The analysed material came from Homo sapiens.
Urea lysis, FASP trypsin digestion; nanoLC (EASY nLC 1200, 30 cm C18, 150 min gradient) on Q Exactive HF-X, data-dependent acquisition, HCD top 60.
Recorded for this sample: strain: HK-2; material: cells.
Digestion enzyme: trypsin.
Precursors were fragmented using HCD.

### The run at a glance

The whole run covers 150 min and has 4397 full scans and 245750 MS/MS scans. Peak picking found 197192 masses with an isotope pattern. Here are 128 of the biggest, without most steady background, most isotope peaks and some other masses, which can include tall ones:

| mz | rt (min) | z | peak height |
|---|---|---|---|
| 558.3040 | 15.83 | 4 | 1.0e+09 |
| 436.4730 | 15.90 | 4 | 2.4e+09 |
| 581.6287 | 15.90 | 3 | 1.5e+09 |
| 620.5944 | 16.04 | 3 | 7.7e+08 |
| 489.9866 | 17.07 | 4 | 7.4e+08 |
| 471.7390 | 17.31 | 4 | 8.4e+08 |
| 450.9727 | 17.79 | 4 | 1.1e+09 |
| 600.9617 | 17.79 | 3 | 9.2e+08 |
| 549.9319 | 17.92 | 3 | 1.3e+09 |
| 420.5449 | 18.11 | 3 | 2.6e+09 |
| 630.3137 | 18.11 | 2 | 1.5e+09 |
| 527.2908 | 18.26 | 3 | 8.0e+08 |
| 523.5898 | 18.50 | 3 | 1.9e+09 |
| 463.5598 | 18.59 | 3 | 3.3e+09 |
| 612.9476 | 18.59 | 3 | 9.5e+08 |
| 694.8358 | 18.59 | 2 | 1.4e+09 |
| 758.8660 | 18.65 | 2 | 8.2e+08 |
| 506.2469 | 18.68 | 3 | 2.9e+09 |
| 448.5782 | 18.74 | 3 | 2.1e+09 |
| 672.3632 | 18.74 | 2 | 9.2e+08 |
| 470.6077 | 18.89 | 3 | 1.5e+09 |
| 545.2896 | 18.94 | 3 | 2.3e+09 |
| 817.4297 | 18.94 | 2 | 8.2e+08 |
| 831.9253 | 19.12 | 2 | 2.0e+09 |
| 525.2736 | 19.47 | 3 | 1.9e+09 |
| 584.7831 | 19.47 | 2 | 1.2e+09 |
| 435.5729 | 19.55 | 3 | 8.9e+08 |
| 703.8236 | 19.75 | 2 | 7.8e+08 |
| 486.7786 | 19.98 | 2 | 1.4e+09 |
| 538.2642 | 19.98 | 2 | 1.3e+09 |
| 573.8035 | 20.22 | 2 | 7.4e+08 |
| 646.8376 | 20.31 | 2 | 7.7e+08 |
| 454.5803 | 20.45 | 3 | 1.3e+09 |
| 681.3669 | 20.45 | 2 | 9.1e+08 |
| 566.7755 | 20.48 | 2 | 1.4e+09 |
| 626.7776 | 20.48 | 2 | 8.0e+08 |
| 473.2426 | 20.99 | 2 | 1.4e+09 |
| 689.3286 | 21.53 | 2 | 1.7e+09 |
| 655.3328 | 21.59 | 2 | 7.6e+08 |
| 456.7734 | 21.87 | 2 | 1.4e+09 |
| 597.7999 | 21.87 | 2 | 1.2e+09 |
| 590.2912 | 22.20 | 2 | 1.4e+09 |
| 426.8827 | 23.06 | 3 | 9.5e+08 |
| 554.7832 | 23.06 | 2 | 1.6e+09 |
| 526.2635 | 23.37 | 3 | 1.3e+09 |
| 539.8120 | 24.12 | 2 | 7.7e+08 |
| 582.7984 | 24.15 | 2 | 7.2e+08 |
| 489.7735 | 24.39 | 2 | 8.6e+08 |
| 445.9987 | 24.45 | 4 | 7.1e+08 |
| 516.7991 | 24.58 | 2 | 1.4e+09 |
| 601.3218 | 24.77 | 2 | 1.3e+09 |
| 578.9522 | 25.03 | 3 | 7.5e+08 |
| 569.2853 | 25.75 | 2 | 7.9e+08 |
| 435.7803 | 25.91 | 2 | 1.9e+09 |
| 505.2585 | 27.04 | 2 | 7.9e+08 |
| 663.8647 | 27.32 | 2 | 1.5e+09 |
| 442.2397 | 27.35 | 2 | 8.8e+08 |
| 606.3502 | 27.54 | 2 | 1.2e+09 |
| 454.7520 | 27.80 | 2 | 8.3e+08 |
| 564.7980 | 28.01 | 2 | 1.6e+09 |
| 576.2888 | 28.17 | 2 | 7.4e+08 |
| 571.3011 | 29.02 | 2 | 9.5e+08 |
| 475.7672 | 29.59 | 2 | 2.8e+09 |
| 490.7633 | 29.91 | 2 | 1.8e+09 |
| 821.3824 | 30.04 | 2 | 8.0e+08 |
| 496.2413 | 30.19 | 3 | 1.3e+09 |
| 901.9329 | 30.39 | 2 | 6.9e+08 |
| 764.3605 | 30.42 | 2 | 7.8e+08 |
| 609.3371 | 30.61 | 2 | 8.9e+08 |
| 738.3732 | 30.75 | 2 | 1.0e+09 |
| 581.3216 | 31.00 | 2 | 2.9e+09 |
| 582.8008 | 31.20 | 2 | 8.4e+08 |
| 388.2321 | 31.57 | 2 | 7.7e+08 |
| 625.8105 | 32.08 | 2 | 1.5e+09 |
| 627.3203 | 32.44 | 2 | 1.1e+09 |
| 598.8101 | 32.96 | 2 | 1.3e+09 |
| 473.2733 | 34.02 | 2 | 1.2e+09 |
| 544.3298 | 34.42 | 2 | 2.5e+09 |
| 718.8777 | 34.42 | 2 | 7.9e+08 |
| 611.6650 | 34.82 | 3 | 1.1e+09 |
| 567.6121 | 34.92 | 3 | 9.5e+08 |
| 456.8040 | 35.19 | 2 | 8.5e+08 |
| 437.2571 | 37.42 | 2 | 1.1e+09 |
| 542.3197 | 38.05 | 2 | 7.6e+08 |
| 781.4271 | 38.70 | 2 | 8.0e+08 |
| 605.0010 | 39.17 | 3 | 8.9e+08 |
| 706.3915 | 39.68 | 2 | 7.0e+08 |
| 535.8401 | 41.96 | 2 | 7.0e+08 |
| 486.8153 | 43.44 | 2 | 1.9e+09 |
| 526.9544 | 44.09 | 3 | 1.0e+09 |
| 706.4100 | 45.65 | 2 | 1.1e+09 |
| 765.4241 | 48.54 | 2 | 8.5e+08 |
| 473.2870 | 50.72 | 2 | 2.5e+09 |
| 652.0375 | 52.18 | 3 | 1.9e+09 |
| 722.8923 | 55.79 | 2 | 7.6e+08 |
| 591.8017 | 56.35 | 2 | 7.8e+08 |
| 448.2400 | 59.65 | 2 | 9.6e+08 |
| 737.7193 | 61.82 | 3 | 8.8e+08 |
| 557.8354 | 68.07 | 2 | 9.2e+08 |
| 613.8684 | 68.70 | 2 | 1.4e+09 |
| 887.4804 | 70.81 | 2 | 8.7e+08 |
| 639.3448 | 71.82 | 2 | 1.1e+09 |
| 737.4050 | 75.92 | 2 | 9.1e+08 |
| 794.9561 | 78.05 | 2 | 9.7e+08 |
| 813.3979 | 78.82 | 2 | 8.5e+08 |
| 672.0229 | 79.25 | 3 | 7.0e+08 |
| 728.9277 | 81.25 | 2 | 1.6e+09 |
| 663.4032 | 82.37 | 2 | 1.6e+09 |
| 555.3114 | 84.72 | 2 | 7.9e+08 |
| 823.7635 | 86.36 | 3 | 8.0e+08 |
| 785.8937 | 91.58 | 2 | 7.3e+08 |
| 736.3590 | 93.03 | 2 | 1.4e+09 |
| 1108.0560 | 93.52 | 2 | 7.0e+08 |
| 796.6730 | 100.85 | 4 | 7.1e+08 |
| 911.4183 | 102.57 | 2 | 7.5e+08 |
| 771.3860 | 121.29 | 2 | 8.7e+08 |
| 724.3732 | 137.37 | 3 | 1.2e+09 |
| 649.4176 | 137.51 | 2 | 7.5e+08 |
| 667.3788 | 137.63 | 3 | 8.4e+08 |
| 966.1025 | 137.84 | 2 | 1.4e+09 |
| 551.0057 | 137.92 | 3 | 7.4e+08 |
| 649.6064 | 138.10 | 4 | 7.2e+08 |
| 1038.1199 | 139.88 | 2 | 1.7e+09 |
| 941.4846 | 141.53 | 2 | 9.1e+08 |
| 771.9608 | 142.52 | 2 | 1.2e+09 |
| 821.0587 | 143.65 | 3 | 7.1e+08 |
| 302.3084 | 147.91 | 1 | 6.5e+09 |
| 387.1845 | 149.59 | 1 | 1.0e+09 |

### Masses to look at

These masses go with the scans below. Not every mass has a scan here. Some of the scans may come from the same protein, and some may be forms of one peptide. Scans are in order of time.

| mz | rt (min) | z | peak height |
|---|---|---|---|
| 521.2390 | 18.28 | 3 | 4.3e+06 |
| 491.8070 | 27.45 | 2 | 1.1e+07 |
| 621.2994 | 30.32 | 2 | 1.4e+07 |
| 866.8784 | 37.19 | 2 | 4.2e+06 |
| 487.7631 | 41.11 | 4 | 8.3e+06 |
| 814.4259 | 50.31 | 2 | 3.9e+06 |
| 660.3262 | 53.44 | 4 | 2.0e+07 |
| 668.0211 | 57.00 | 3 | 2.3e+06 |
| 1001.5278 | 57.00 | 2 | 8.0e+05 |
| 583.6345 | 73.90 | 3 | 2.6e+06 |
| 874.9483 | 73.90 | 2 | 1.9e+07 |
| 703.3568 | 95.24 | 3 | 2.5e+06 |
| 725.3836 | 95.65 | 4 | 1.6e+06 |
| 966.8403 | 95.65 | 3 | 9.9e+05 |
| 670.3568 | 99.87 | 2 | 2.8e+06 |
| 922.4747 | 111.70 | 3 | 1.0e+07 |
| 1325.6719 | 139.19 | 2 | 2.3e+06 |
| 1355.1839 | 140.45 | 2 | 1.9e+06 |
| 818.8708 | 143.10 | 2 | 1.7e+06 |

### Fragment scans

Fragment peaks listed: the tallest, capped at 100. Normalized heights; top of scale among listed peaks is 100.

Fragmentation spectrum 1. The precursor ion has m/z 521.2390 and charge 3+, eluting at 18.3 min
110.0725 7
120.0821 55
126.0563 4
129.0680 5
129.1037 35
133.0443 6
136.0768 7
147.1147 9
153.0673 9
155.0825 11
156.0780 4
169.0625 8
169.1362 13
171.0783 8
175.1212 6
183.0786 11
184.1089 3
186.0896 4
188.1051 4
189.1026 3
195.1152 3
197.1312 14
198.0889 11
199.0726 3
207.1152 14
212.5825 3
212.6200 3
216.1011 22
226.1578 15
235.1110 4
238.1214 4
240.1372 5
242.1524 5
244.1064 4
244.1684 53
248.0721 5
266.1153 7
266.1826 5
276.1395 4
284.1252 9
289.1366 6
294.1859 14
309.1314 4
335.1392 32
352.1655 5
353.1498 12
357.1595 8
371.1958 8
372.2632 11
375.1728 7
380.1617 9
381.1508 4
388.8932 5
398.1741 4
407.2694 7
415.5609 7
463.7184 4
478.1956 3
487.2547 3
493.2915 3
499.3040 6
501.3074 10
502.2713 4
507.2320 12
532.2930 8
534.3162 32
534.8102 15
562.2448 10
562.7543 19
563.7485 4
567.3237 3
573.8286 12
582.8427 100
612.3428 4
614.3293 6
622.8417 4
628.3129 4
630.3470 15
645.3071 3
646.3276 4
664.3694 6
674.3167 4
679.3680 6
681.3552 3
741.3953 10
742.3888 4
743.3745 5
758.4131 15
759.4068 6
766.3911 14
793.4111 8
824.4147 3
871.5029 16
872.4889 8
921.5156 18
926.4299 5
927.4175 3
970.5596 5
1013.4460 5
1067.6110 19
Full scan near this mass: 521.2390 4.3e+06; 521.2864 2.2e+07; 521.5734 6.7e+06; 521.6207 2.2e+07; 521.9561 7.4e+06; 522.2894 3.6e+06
Best candidate: EGSFQSC[Carbamidomethyl]SFC[Carbamidomethyl]KPK (high, 99%)
Protein: Gremlin-1 (GREM1, O60565)
Ions assigned: immonium F 120.08, y1-H2O 129.10, immonium C(cam) 133.04, y1 147.11, b2-H2O 169.06, y2-H2O 226.16, y2 244.17, y3 372.26, y7++ 463.72, y8++ 507.23, y4 532.29, y9-H2O++ 562.24, y9-NH3++ 562.75, y5 679.37, y6 766.39, y7 926.43, y8 1013.45

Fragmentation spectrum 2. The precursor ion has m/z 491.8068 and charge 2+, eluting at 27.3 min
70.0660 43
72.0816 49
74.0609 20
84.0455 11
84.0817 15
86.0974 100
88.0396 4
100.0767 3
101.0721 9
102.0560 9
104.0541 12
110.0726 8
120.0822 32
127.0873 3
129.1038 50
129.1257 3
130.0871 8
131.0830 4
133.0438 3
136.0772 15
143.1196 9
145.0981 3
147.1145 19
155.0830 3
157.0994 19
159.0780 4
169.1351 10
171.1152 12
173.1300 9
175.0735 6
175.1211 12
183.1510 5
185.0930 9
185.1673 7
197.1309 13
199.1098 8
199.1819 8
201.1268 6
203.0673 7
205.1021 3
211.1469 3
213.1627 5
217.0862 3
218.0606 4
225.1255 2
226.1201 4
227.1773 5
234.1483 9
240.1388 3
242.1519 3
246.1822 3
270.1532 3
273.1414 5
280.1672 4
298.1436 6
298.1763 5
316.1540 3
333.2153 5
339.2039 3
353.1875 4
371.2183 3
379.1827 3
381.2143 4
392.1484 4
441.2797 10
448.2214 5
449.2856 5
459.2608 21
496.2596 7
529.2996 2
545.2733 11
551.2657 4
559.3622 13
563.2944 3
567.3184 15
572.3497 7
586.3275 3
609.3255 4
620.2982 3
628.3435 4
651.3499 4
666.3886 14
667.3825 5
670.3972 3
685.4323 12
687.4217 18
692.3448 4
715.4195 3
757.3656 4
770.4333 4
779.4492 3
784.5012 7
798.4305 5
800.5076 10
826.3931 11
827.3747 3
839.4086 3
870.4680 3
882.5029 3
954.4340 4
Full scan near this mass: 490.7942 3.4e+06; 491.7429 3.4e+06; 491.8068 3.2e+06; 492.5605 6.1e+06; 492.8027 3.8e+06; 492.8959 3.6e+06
Best candidate: TPVLLPQSK (high, 99%)
Protein: Translocation protein SEC63 homolog (SEC63, Q9UGP8)
Ions assigned: immonium P 70.07, immonium V 72.08, a1 74.06, immonium Q-NH3 84.05, immonium K-NH3 84.08, immonium L/I 86.10, immonium Q 101.07, y1-H2O 129.10, y1-NH3 130.09, y1 147.11, a2 171.12, b2 199.11, y2 234.15, b3-H2O 280.17, b3 298.18, int LPQ 339.20, y8++ 441.28, y4 459.26, y5 572.35, y6 685.43, y7 784.50

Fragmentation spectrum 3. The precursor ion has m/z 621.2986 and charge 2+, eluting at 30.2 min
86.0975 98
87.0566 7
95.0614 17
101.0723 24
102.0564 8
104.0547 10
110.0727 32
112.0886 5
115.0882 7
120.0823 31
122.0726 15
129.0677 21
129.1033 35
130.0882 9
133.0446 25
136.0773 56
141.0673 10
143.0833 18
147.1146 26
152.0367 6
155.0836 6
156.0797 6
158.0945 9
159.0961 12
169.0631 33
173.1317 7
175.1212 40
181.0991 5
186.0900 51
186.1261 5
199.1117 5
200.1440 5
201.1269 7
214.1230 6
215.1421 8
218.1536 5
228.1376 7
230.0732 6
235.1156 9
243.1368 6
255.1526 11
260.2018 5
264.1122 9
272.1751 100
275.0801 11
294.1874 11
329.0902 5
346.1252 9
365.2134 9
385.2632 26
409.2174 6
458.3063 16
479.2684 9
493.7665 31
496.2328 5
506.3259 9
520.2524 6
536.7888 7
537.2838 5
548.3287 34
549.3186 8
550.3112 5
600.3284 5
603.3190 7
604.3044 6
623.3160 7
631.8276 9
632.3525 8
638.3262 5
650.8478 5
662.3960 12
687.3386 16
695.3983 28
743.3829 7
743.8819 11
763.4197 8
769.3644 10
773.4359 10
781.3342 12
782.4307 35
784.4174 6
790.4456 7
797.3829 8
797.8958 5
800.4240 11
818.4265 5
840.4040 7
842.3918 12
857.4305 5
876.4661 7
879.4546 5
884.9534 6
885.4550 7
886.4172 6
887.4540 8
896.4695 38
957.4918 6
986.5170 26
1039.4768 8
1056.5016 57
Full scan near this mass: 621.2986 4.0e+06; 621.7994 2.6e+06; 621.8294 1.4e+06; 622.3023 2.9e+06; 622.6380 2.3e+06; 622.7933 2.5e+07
Best candidate: GQC[Carbamidomethyl]NSFYIPR (high, 99%)
Protein: Gremlin-1 (GREM1, O60565) (or a close relative)
Ions assigned: immonium L/I 86.10, immonium N 87.06, immonium Q 101.07, immonium R-NH3 112.09, immonium F 120.08, immonium C(cam) 133.04, immonium Y 136.08, a2 158.09, b2-NH3 169.06, y1 175.12, b2 186.09, y2-NH3 255.15, y2 272.18, b3 346.13, y3 385.26, y4 548.33, y5 695.40, y6 782.43, y7-NH3 879.45, y7 896.47, y8-NH3 1039.48, y8 1056.50

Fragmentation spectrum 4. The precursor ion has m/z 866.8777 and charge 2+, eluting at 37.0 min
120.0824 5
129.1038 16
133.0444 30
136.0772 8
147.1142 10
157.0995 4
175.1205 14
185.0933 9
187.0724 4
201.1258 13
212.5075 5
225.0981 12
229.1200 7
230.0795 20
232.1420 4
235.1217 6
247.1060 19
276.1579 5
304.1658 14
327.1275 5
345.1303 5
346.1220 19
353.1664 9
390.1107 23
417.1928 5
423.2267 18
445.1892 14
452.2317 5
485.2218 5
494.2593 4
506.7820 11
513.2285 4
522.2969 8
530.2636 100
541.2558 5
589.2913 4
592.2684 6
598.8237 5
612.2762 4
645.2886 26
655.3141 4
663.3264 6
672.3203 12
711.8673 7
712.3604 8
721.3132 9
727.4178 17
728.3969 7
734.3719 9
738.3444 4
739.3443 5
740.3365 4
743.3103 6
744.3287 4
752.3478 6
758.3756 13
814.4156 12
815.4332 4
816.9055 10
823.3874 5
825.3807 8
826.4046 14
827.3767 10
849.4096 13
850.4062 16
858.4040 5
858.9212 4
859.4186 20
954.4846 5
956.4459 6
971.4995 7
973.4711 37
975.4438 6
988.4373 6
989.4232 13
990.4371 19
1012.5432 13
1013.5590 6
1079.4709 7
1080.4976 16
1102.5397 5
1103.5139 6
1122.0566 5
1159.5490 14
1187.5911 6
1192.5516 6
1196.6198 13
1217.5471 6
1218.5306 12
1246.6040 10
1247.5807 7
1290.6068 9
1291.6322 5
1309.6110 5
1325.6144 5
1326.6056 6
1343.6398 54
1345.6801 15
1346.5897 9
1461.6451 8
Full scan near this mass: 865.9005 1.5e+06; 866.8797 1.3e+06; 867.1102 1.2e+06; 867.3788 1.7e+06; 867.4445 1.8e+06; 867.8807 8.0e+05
Best candidate: DNC[Carbamidomethyl]PSWNTIDPEER (high, 99%)
Protein: Calpain-2 catalytic subunit (CAPN2, P17655)
Ions assigned: immonium C(cam) 133.04, y1 175.12, b2 230.08, y2 304.17, b3 390.11, int PSWN 485.22, y4-NH3 513.23, y4 530.26, y5 645.29, y11-H2O++ 663.33, y11++ 672.32, y12++ 752.35, y6 758.38, y7 859.42, y8-NH3 956.45, y8 973.47, y9 1159.55, y11-H2O 1325.61, y11-NH3 1326.61, y11 1343.64

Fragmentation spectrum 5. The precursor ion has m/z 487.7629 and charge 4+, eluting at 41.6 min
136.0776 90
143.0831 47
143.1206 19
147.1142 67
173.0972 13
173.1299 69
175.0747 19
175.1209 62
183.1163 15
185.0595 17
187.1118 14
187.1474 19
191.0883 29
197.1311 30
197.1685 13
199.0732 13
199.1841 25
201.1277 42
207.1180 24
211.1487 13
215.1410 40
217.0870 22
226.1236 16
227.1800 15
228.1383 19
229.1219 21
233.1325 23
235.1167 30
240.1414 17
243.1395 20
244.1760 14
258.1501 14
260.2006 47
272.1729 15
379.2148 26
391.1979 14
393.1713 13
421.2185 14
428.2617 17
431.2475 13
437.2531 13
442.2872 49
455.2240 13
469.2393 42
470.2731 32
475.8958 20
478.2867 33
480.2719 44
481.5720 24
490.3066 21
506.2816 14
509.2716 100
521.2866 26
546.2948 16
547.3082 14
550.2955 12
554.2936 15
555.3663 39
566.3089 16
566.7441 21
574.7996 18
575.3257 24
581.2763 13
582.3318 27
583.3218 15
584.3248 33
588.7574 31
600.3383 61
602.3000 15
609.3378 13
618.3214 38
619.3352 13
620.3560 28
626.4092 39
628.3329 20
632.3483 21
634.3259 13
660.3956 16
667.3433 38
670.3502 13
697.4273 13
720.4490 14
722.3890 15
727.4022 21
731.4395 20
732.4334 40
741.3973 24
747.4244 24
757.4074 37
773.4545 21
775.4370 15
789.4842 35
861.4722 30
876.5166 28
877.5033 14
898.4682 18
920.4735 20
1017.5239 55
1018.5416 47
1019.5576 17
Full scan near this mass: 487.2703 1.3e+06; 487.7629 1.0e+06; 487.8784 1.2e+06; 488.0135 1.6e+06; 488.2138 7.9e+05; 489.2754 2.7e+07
Best candidate: KEQTLISMPYHVC[Carbamidomethyl]TLK (fairly high, 90%)
Protein: Translocation protein SEC63 homolog (SEC63, Q9UGP8)
Ions assigned: immonium Y 136.08, y1 147.11, b2 258.15, y2 260.20, y6++ 379.21, b4-H2O 469.24, y8++ 509.27, y4 521.29, b5-H2O 582.33, b5-NH3 583.32, b5 600.34, y5 620.36, y12-H2O++ 722.39, y6 757.41, y7 920.47, y8 1017.52

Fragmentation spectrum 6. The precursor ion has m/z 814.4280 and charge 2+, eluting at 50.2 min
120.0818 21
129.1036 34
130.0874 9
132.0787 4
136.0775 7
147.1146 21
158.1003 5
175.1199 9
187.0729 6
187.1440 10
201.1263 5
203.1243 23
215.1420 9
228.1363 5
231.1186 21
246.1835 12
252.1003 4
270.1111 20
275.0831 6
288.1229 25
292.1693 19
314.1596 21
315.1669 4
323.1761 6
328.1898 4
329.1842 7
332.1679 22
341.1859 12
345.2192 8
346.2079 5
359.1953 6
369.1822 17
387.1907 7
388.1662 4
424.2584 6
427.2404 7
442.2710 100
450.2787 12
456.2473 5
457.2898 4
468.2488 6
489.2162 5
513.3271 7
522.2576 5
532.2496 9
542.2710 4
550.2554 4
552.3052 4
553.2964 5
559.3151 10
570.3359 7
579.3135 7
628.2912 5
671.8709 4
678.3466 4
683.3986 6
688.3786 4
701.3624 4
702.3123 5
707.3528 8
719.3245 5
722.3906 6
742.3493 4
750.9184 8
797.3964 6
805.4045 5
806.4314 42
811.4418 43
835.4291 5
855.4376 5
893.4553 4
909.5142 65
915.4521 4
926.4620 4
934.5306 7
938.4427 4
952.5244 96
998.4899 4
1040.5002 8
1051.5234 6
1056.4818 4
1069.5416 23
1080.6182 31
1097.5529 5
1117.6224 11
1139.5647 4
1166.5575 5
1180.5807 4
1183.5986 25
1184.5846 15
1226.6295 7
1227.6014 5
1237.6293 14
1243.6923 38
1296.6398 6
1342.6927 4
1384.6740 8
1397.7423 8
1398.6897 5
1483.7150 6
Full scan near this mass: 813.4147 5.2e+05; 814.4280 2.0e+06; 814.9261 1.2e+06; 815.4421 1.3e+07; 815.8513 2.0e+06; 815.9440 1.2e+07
Best candidate: MVTLNC[Carbamidomethyl]PELQPPTK (high, 99%)
Protein: Gremlin-1 (GREM1, O60565)
Ions assigned: y1-H2O 129.10, y1-NH3 130.09, y1 147.11, a2 203.12, b2 231.12, b3-H2O 314.16, int QPP 323.18, y3-NH3 328.19, int TLN 329.18, b3 332.17, y3 345.22, int LNC[Carbamidomethyl] 388.17, y4-H2O 424.26, b4-H2O 427.24, y4 442.27, int PELQ 468.25, int TLNC[Carbamidomethyl] 489.22, b5-NH3 542.27, y5-H2O 552.31, y5-NH3 553.30, y5 570.34, y6 683.40, b6-NH3 702.31, b6 719.32, prec-H2O++ 805.40, y8 909.51, b9-H2O 1040.50, y9-H2O 1051.52, y9 1069.54, y10-NH3 1166.56, y10 1183.60, y11 1296.64, y12 1397.74

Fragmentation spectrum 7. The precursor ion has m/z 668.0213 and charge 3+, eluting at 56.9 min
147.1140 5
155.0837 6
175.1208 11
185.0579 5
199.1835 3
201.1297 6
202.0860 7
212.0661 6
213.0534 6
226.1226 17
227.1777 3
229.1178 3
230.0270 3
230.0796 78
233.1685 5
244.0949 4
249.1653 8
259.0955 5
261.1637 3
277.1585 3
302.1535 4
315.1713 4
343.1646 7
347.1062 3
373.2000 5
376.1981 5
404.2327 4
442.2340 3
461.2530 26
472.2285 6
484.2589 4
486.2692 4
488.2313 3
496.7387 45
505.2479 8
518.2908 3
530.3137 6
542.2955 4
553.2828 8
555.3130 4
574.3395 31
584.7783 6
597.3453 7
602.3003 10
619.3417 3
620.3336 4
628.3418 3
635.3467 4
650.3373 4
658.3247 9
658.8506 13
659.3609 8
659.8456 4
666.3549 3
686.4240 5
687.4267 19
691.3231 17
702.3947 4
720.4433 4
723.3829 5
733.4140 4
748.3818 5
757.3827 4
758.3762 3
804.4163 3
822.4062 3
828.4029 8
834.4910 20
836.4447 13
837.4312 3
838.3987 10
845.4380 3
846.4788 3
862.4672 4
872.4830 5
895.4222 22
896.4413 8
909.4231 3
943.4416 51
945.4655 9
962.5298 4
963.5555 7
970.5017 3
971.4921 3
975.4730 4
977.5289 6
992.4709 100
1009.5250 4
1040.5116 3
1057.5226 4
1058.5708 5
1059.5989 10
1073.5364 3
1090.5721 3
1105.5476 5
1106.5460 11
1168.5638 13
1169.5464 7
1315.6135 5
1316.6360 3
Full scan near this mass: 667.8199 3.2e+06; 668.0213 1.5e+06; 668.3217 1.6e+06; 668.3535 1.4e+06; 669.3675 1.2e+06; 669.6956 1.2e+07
Best candidate: RPTEIC[Carbamidomethyl]ADPQFIIGGATR (high, 99%)
Protein: Calpain-2 catalytic subunit (CAPN2, P17655)
Ions assigned: y1 175.12, int C[Carbamidomethyl]AD 347.11, y4 404.23, y5 461.25, b8++ 472.23, b4 484.26, y10++ 530.31, y6 574.34, b10++ 584.78, b5 597.35, b11++ 658.32, y7 687.43, b6 757.38, b7 828.40, y8 834.49, b8 943.44, y9 962.53, b9 1040.51, y10 1059.60, b10 1168.56, b11 1315.61

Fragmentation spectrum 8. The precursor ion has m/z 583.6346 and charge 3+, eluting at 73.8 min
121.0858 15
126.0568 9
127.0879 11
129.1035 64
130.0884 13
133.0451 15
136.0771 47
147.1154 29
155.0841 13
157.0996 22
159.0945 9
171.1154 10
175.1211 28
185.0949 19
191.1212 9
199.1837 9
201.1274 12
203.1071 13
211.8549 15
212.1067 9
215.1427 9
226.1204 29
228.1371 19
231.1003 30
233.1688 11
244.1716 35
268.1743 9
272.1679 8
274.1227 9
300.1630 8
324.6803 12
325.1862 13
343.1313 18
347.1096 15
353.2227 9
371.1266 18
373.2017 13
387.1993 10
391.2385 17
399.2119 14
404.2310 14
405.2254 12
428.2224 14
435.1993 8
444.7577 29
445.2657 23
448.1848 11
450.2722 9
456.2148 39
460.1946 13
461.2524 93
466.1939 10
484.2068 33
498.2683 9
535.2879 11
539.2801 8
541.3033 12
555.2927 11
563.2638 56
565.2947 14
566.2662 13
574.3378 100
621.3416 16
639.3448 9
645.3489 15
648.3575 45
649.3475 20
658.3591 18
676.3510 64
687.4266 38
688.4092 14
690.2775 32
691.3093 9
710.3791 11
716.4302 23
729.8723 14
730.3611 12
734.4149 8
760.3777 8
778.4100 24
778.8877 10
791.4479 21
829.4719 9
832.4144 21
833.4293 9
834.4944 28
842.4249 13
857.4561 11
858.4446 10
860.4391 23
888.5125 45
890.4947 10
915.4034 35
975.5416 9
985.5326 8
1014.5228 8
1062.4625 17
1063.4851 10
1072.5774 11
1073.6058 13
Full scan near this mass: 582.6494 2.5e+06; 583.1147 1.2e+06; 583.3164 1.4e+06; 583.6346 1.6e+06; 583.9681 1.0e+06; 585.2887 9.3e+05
Relative to scan 7, the neutral mass is about 253.16 Da lighter. Shared peaks include that scan's y1, y4, y5, y6, y7 and y8. Shifted by that mass: that scan's b4 to 231.10 (b2 here), b8 to 690.28 (b6 here), b10 to 915.40 (b8 here), b11 to 1062.46 (b9 here).
Best candidate: TEIC[Carbamidomethyl]ADPQFIIGGATR (high, 99%)
Protein: Calpain-2 catalytic subunit (CAPN2, P17655)
Ions assigned: immonium C(cam) 133.05, y1 175.12, a2 203.11, int IGG 228.14, b2 231.10, y4-NH3 387.20, y4 404.23, int IC[Carbamidomethyl]AD 460.19, y5 461.25, y6 574.34, y7 687.43, b6 690.28, y8 834.49, b8 915.40, b9 1062.46

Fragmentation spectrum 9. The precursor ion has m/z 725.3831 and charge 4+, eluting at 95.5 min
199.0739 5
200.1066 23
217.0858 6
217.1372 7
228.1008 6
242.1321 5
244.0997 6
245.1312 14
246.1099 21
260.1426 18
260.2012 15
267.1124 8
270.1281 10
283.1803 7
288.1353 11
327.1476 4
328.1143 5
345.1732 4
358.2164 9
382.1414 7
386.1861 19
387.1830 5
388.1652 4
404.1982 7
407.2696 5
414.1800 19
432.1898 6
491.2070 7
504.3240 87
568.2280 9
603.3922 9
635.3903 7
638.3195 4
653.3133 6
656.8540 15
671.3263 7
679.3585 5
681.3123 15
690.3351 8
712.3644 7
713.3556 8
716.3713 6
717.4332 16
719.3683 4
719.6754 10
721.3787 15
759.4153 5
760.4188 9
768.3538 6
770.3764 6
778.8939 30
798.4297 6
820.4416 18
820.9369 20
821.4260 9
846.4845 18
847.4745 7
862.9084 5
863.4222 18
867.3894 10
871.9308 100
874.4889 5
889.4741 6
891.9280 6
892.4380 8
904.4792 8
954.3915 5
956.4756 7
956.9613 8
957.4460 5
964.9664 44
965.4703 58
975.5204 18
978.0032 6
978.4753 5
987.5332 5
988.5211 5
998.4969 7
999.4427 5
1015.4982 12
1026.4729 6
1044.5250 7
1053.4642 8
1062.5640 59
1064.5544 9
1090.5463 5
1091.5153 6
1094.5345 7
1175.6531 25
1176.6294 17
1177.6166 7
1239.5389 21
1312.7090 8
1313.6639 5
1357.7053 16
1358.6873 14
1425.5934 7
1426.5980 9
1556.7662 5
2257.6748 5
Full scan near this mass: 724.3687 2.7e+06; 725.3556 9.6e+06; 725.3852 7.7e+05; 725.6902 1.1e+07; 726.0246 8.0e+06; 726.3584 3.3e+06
Best candidate: DTEEVELKFPAPGKPGNYQYTVFLR (fairly high, 90%)
Protein: Translocation protein SEC63 homolog (SEC63, Q9UGP8)
Ions assigned: b2-H2O 199.07, b2 217.09, b3-H2O 328.11, y5 635.39, y11++ 679.36, y14++ 820.44, y14++ M+1 820.94, y16++ 904.48, y17++ 978.00, b18-NH3++ 978.48, b9 1091.52, y11 1357.71
Apparently also in the isolation window: SGTWWDEHLSEENVPFIK, 3+, precursor 725.36. Ions: b3 246.11, y2 260.20, y3 407.27, b4 432.19, y4 504.32, y5 603.39, y6 717.43, y8 975.52, y13 1556.77

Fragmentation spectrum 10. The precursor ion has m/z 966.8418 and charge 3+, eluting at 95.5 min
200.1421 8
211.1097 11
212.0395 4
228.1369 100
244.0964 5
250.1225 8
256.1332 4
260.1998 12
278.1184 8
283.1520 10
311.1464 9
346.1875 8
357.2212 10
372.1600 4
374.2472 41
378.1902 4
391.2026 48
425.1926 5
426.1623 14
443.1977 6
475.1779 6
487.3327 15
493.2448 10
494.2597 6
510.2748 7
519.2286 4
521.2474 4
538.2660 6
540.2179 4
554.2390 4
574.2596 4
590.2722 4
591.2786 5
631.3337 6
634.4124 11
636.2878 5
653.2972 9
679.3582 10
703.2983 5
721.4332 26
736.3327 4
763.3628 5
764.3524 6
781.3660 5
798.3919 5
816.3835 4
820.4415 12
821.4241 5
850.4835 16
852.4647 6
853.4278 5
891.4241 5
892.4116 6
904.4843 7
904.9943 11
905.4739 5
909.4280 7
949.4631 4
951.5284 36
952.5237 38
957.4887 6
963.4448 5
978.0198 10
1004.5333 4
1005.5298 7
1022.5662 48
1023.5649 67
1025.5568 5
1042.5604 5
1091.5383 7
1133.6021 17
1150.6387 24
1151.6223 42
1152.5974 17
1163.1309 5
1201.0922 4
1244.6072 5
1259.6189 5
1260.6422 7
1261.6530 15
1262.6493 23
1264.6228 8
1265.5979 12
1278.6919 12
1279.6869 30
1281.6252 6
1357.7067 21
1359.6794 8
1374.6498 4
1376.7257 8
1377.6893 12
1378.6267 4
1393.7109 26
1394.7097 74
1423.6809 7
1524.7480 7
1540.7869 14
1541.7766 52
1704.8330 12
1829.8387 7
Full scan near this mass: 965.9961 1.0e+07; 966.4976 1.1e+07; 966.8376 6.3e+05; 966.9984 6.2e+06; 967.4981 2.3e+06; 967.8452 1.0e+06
The same neutral mass as scan 9, in a different charge state and at about the same time. Shared peaks include scan 9's b9, y11, y11++, y14++, y16++ and y17++.
Best candidate: DTEEVELKFPAPGKPGNYQYTVFLR (fairly high, 90%)
Protein: Translocation protein SEC63 homolog (SEC63, Q9UGP8)
Ions assigned: b4 475.18, y11++ 679.36, b7 816.38, y14++ 820.44, y16++ 904.48, b17++ 905.47, y17++ 978.02, b9 1091.54, y20++ 1163.13, b11 1259.62, y10 1260.64, y11 1357.71, b14-NH3 1524.75, b14 1541.78

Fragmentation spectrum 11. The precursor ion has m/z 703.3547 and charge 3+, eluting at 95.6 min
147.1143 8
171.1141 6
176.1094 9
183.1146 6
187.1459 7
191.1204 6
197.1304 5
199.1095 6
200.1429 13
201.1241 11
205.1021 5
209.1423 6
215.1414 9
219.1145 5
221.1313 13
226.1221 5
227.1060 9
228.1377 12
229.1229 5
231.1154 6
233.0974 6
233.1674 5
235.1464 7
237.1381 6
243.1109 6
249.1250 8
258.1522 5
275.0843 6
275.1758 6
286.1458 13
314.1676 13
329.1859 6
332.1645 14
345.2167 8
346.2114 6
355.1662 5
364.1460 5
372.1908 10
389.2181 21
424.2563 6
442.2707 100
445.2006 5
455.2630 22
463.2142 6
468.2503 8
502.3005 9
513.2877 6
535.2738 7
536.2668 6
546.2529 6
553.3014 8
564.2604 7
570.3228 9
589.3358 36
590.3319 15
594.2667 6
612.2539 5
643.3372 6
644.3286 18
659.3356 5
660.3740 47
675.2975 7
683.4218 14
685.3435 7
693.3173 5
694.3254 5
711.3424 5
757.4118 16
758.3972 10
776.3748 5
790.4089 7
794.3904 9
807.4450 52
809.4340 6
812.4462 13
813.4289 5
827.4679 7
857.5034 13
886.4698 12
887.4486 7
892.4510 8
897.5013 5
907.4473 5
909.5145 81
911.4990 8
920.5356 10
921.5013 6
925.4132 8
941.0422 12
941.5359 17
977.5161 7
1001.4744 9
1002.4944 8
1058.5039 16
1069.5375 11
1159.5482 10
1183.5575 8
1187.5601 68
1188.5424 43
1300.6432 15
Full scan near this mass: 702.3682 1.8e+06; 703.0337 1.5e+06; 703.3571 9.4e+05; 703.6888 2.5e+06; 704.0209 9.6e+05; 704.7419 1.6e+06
Against scan 6, the neutral mass is about 480.20 Da heavier. The peaks in common include scan 6's y1, y3, y4, y5, y8 and y9.
Best candidate: FTTMMVTLNC[Carbamidomethyl]PELQPPTK (high, 99%)
Protein: Gremlin-1 (GREM1, O60565)
Ions assigned: y1 147.11, a2 221.13, b2-H2O 231.12, b2 249.13, int TLN 329.19, b3-H2O 332.16, y3 345.22, y4-H2O 424.26, y4 442.27, y8++ 455.26, int PELQ 468.25, y9++ 535.27, y5-NH3 553.30, y5 570.32, b5 612.25, y6 683.42, b6-H2O 693.32, y7 812.45, b8-H2O 907.45, y8 909.51, y9 1069.54, y10 1183.56
Apparently also in the isolation window: YVLHMIEDGEIFASINQK, 3+, precursor 703.03. Ions: y2 275.18, y3 389.22, y4 502.30, b4 513.29, y5 589.34, b5 644.33, y6 660.37, b6 757.41, y7 807.45, b9 1058.50

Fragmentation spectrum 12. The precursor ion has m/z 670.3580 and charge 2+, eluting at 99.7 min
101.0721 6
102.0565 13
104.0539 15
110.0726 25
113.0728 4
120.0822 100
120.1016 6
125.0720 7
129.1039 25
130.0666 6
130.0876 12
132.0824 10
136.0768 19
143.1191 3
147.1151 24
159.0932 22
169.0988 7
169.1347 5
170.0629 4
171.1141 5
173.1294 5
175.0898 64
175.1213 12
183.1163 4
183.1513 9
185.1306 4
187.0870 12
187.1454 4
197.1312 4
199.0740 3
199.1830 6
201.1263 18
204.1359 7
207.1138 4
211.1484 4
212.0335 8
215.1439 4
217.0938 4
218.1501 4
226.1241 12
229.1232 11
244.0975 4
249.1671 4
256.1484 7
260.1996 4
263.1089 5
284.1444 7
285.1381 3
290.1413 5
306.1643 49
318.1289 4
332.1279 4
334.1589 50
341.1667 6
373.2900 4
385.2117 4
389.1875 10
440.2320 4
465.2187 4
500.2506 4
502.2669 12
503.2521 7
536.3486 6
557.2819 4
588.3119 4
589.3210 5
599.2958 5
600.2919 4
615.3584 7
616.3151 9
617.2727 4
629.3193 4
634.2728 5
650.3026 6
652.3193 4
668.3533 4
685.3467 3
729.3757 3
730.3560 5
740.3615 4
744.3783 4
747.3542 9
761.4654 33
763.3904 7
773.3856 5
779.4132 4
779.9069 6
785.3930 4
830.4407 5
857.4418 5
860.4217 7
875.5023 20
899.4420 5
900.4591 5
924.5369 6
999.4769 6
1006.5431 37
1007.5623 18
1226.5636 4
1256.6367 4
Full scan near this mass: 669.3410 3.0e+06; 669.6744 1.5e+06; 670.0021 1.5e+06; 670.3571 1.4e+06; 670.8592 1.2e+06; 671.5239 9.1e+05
Best candidate: FWMNPQYLIK (high, 99%)
Protein: Calpain-2 catalytic subunit (CAPN2, P17655)
Ions assigned: immonium Q 101.07, immonium M 104.05, immonium F 120.08, y1-H2O 129.10, y1-NH3 130.09, immonium Y 136.08, y1 147.12, immonium W 159.09, y2 260.20, a2 306.16, b2 334.16, y3 373.29, int PQY 389.19, y4 536.35, y9-NH3++ 588.31, int PQYLI 615.36, y6 761.47, y7 875.50, y8 1006.54

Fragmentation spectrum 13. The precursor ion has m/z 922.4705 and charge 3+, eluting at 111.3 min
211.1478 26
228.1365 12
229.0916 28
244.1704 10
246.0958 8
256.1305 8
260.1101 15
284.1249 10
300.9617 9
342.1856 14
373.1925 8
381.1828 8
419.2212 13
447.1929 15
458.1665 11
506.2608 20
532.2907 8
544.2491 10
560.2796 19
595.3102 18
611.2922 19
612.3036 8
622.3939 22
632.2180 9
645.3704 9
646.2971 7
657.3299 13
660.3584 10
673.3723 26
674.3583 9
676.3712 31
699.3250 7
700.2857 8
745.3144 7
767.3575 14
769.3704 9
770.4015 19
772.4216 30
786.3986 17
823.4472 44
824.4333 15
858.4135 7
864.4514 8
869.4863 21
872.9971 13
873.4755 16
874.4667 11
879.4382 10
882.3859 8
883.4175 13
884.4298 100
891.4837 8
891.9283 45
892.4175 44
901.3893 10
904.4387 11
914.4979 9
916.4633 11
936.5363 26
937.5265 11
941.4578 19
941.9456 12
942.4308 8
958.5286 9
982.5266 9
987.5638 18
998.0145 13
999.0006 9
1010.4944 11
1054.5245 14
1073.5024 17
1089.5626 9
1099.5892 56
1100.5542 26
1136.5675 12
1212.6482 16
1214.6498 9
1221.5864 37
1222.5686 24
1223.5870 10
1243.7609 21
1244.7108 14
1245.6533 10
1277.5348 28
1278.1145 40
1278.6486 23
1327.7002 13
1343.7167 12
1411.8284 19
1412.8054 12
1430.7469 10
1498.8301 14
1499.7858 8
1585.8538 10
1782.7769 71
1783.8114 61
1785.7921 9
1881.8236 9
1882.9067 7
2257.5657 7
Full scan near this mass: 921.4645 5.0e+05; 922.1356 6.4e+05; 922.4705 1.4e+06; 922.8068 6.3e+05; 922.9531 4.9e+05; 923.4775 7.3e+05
Best candidate: no reliable match

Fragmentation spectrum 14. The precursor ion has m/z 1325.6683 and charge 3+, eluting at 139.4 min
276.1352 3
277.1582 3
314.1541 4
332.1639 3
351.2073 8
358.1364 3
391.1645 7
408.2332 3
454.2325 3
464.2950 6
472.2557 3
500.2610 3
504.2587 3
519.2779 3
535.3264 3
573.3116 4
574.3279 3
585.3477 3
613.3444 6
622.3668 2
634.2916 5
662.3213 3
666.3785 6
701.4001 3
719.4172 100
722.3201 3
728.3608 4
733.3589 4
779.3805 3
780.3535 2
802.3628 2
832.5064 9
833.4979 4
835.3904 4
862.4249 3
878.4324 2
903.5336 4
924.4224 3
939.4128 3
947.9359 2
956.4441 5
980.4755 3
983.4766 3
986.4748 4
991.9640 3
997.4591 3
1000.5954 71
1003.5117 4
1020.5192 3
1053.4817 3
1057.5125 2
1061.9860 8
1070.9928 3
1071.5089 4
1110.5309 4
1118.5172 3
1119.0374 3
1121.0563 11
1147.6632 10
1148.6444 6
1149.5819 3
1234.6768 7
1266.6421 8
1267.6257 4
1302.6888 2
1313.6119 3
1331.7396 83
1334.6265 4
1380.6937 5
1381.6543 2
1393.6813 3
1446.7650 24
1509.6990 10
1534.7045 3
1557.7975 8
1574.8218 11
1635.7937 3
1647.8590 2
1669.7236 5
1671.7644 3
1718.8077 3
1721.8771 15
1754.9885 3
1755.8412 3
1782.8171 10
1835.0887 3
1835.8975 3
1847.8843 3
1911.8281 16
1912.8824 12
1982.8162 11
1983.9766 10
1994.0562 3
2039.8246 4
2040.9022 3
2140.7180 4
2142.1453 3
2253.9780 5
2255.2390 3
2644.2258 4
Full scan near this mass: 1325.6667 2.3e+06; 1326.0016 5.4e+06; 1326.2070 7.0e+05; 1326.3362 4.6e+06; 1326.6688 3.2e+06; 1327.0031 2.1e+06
Best candidate: YLNQDYEALRNEC[Carbamidomethyl]LEAGTLFQDPSFPAIPSALGFK (high, 99%)
Protein: Calpain-2 catalytic subunit (CAPN2, P17655)
Ions assigned: int FQ 276.14, b2 277.16, int PSF-H2O 314.15, int PSF 332.16, y3 351.21, int NQD 358.14, int FQD 391.16, y8-NH3++ 408.23, y4 464.30, y5 535.33, int PSALGF 573.31, y11++ 574.33, int PSFPAI 613.34, y6 622.37, b5 634.29, y13++ 666.38, y7-H2O 701.40, y7 719.42, y8 832.51, b13++ 835.39, y9 903.53, b15-NH3++ 947.94, b15++ 956.44, b16++ 991.96, y10 1000.60, b18-H2O++ 1061.99, b18++ 1070.99, b9 1110.53, b19-H2O++ 1118.52, b19-NH3++ 1119.04, y11 1147.66, y12 1234.68, b10 1266.64, b22-H2O++ 1313.61, y13 1331.74, b11 1380.69, y14 1446.77, b12 1509.70, y15-NH3 1557.80, y15 1574.82, b13 1669.72, y16 1721.88, b14 1782.82, b15 1911.83, b22 2644.23

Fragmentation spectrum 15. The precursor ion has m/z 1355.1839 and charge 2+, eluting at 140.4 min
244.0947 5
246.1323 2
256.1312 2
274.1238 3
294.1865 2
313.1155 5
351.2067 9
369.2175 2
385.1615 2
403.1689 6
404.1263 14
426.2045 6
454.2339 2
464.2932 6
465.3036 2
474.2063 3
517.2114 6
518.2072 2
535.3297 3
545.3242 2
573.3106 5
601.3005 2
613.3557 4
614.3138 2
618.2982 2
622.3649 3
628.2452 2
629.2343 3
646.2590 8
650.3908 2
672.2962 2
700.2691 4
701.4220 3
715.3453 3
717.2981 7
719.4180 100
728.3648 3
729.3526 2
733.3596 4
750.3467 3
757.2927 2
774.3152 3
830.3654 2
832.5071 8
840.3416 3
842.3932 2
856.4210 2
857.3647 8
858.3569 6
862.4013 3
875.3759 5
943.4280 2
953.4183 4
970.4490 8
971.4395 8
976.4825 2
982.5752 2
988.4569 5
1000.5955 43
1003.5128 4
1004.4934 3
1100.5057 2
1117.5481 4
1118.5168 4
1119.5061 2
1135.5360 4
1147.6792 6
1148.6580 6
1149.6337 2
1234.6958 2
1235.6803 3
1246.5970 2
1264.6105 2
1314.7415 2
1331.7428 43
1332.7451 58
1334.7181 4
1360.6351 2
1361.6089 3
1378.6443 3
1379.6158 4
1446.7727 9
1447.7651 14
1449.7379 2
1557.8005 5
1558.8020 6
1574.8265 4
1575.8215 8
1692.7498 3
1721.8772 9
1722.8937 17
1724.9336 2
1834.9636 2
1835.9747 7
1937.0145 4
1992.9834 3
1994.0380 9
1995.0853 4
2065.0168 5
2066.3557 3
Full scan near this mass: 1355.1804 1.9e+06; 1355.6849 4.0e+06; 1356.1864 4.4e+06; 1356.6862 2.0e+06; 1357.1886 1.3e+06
Relative to scan 14, the neutral mass is about 1265.63 Da lighter. Shared peaks include that scan's y8, y10, y11, y12, y13, y14, y15 and y16.
Best candidate: NEC[Carbamidomethyl]LEAGTLFQDPSFPAIPSALGFK (high, 99%)
Protein: Calpain-2 catalytic subunit (CAPN2, P17655)
Ions assigned: b2 244.09, int PSA 256.13, int C[Carbamidomethyl]L 274.12, y2 294.19, y3 351.21, int AIPS 369.22, int EC[Carbamidomethyl]L-H2O 385.16, int EC[Carbamidomethyl]L 403.17, b3 404.13, y4 464.29, int C[Carbamidomethyl]LEA 474.21, b4 517.21, y5 535.33, int PSALGF 573.31, y6 622.36, b5-H2O 628.25, b5-NH3 629.23, b5 646.26, b6-NH3 700.27, b6 717.30, y7 719.42, b7-NH3 757.29, b7 774.32, y8 832.51, b8-H2O 857.36, b8 875.38, b9-H2O 970.45, b9-NH3 971.44, y10-H2O 982.58, b9 988.46, y10 1000.60, b10-NH3 1118.52, b10 1135.54, y11 1147.68, y12 1234.70, y13-NH3 1314.74, y13 1331.74, y13 M+1 1332.75, b12-NH3 1361.61, y14 1446.77, y14 M+1 1447.77, y15-NH3 1557.80, y15-NH3 M+1 1558.80, y15 1574.83, y15 M+1 1575.82, b15-NH3 1692.75, y16 1721.88, y16 M+1 1722.89, y17 1834.96

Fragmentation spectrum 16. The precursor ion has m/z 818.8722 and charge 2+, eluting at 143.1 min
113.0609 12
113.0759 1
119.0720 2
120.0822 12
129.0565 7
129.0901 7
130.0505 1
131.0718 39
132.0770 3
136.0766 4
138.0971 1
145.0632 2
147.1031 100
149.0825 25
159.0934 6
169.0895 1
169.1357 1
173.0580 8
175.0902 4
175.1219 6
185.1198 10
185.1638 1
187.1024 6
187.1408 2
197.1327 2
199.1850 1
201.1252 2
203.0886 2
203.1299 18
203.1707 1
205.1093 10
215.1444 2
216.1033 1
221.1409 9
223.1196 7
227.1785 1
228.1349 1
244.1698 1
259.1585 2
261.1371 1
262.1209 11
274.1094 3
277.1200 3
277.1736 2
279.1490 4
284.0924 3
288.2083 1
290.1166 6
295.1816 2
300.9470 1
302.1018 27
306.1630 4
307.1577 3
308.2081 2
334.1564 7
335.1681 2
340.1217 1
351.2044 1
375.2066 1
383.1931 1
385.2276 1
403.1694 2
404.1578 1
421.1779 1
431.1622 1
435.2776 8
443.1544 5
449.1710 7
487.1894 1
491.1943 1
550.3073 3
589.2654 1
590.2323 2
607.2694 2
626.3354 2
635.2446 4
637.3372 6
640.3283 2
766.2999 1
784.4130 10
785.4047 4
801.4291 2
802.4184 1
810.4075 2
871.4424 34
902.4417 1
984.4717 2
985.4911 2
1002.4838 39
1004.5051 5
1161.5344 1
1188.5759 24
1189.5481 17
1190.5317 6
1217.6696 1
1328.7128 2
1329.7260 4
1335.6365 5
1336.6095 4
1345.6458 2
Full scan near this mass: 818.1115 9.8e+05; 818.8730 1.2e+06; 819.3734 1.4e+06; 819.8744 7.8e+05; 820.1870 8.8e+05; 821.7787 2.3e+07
Best candidate: DGEFWMSFSDFLR (high, 99%)
Protein: Calpain-2 catalytic subunit (CAPN2, P17655)
Ions assigned: immonium F 120.08, a2 145.06, immonium W 159.09, b2 173.06, y1 175.12, a3 274.11, b3-H2O 284.09, y2 288.21, b3 302.10, a4 421.18, b4-H2O 431.16, y3 435.28, b4 449.17, y4 550.31, b5 635.24, y5 637.34, b6 766.30, y6 784.41, y7 871.44, y8-H2O 984.47, y8 1002.48, y9 1188.58, y10 1335.64

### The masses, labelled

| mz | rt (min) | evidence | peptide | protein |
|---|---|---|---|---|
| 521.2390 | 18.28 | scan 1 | EGSFQSC[Carbamidomethyl]SFC[Carbamidomethyl]KPK | GREM1 |
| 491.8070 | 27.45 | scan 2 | TPVLLPQSK | SEC63 |
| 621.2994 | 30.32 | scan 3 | GQC[Carbamidomethyl]NSFYIPR | GREM1 (or a close relative) |
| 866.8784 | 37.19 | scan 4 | DNC[Carbamidomethyl]PSWNTIDPEER | CAPN2 |
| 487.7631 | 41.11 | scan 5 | KEQTLISMPYHVC[Carbamidomethyl]TLK | SEC63 |
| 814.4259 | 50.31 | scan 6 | MVTLNC[Carbamidomethyl]PELQPPTK | GREM1 |
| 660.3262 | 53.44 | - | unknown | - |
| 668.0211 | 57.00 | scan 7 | RPTEIC[Carbamidomethyl]ADPQFIIGGATR | CAPN2 |
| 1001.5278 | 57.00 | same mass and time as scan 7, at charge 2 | RPTEIC[Carbamidomethyl]ADPQFIIGGATR | CAPN2 |
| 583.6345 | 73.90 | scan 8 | TEIC[Carbamidomethyl]ADPQFIIGGATR | CAPN2 |
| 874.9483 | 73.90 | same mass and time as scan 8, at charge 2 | TEIC[Carbamidomethyl]ADPQFIIGGATR | CAPN2 |
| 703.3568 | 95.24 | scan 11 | FTTMMVTLNC[Carbamidomethyl]PELQPPTK | GREM1 |
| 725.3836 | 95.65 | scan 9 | DTEEVELKFPAPGKPGNYQYTVFLR | SEC63 |
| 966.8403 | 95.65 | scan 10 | DTEEVELKFPAPGKPGNYQYTVFLR | SEC63 |
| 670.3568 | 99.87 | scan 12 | FWMNPQYLIK | CAPN2 |
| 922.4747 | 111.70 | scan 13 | unknown | - |
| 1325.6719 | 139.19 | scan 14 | YLNQDYEALRNEC[Carbamidomethyl]LEAGTLFQDPSFPAIPSALGFK | CAPN2 |
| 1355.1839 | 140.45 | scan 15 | NEC[Carbamidomethyl]LEAGTLFQDPSFPAIPSALGFK | CAPN2 |
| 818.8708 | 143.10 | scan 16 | DGEFWMSFSDFLR | CAPN2 |

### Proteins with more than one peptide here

- Scans 1, 3, 6 and 11: 4 peptides of Gremlin-1 (GREM1, O60565). These scans cover residues 120-129, 135-147 and 149-166 of its 184 residues. 1 of the peptides could also come from a close relative.
- Scans 2, 5, 9 and 10: 3 peptides of Translocation protein SEC63 homolog (SEC63, Q9UGP8). These scans cover residues 537-545 and 659-699 of its 760 residues.
- Scans 4, 7, 8, 12, 14, 15 and 16: 7 peptides of Calpain-2 catalytic subunit (CAPN2, P17655). These scans cover residues 27-61, 77-94, 299-312, 321-333 and 381-390 of its 700 residues.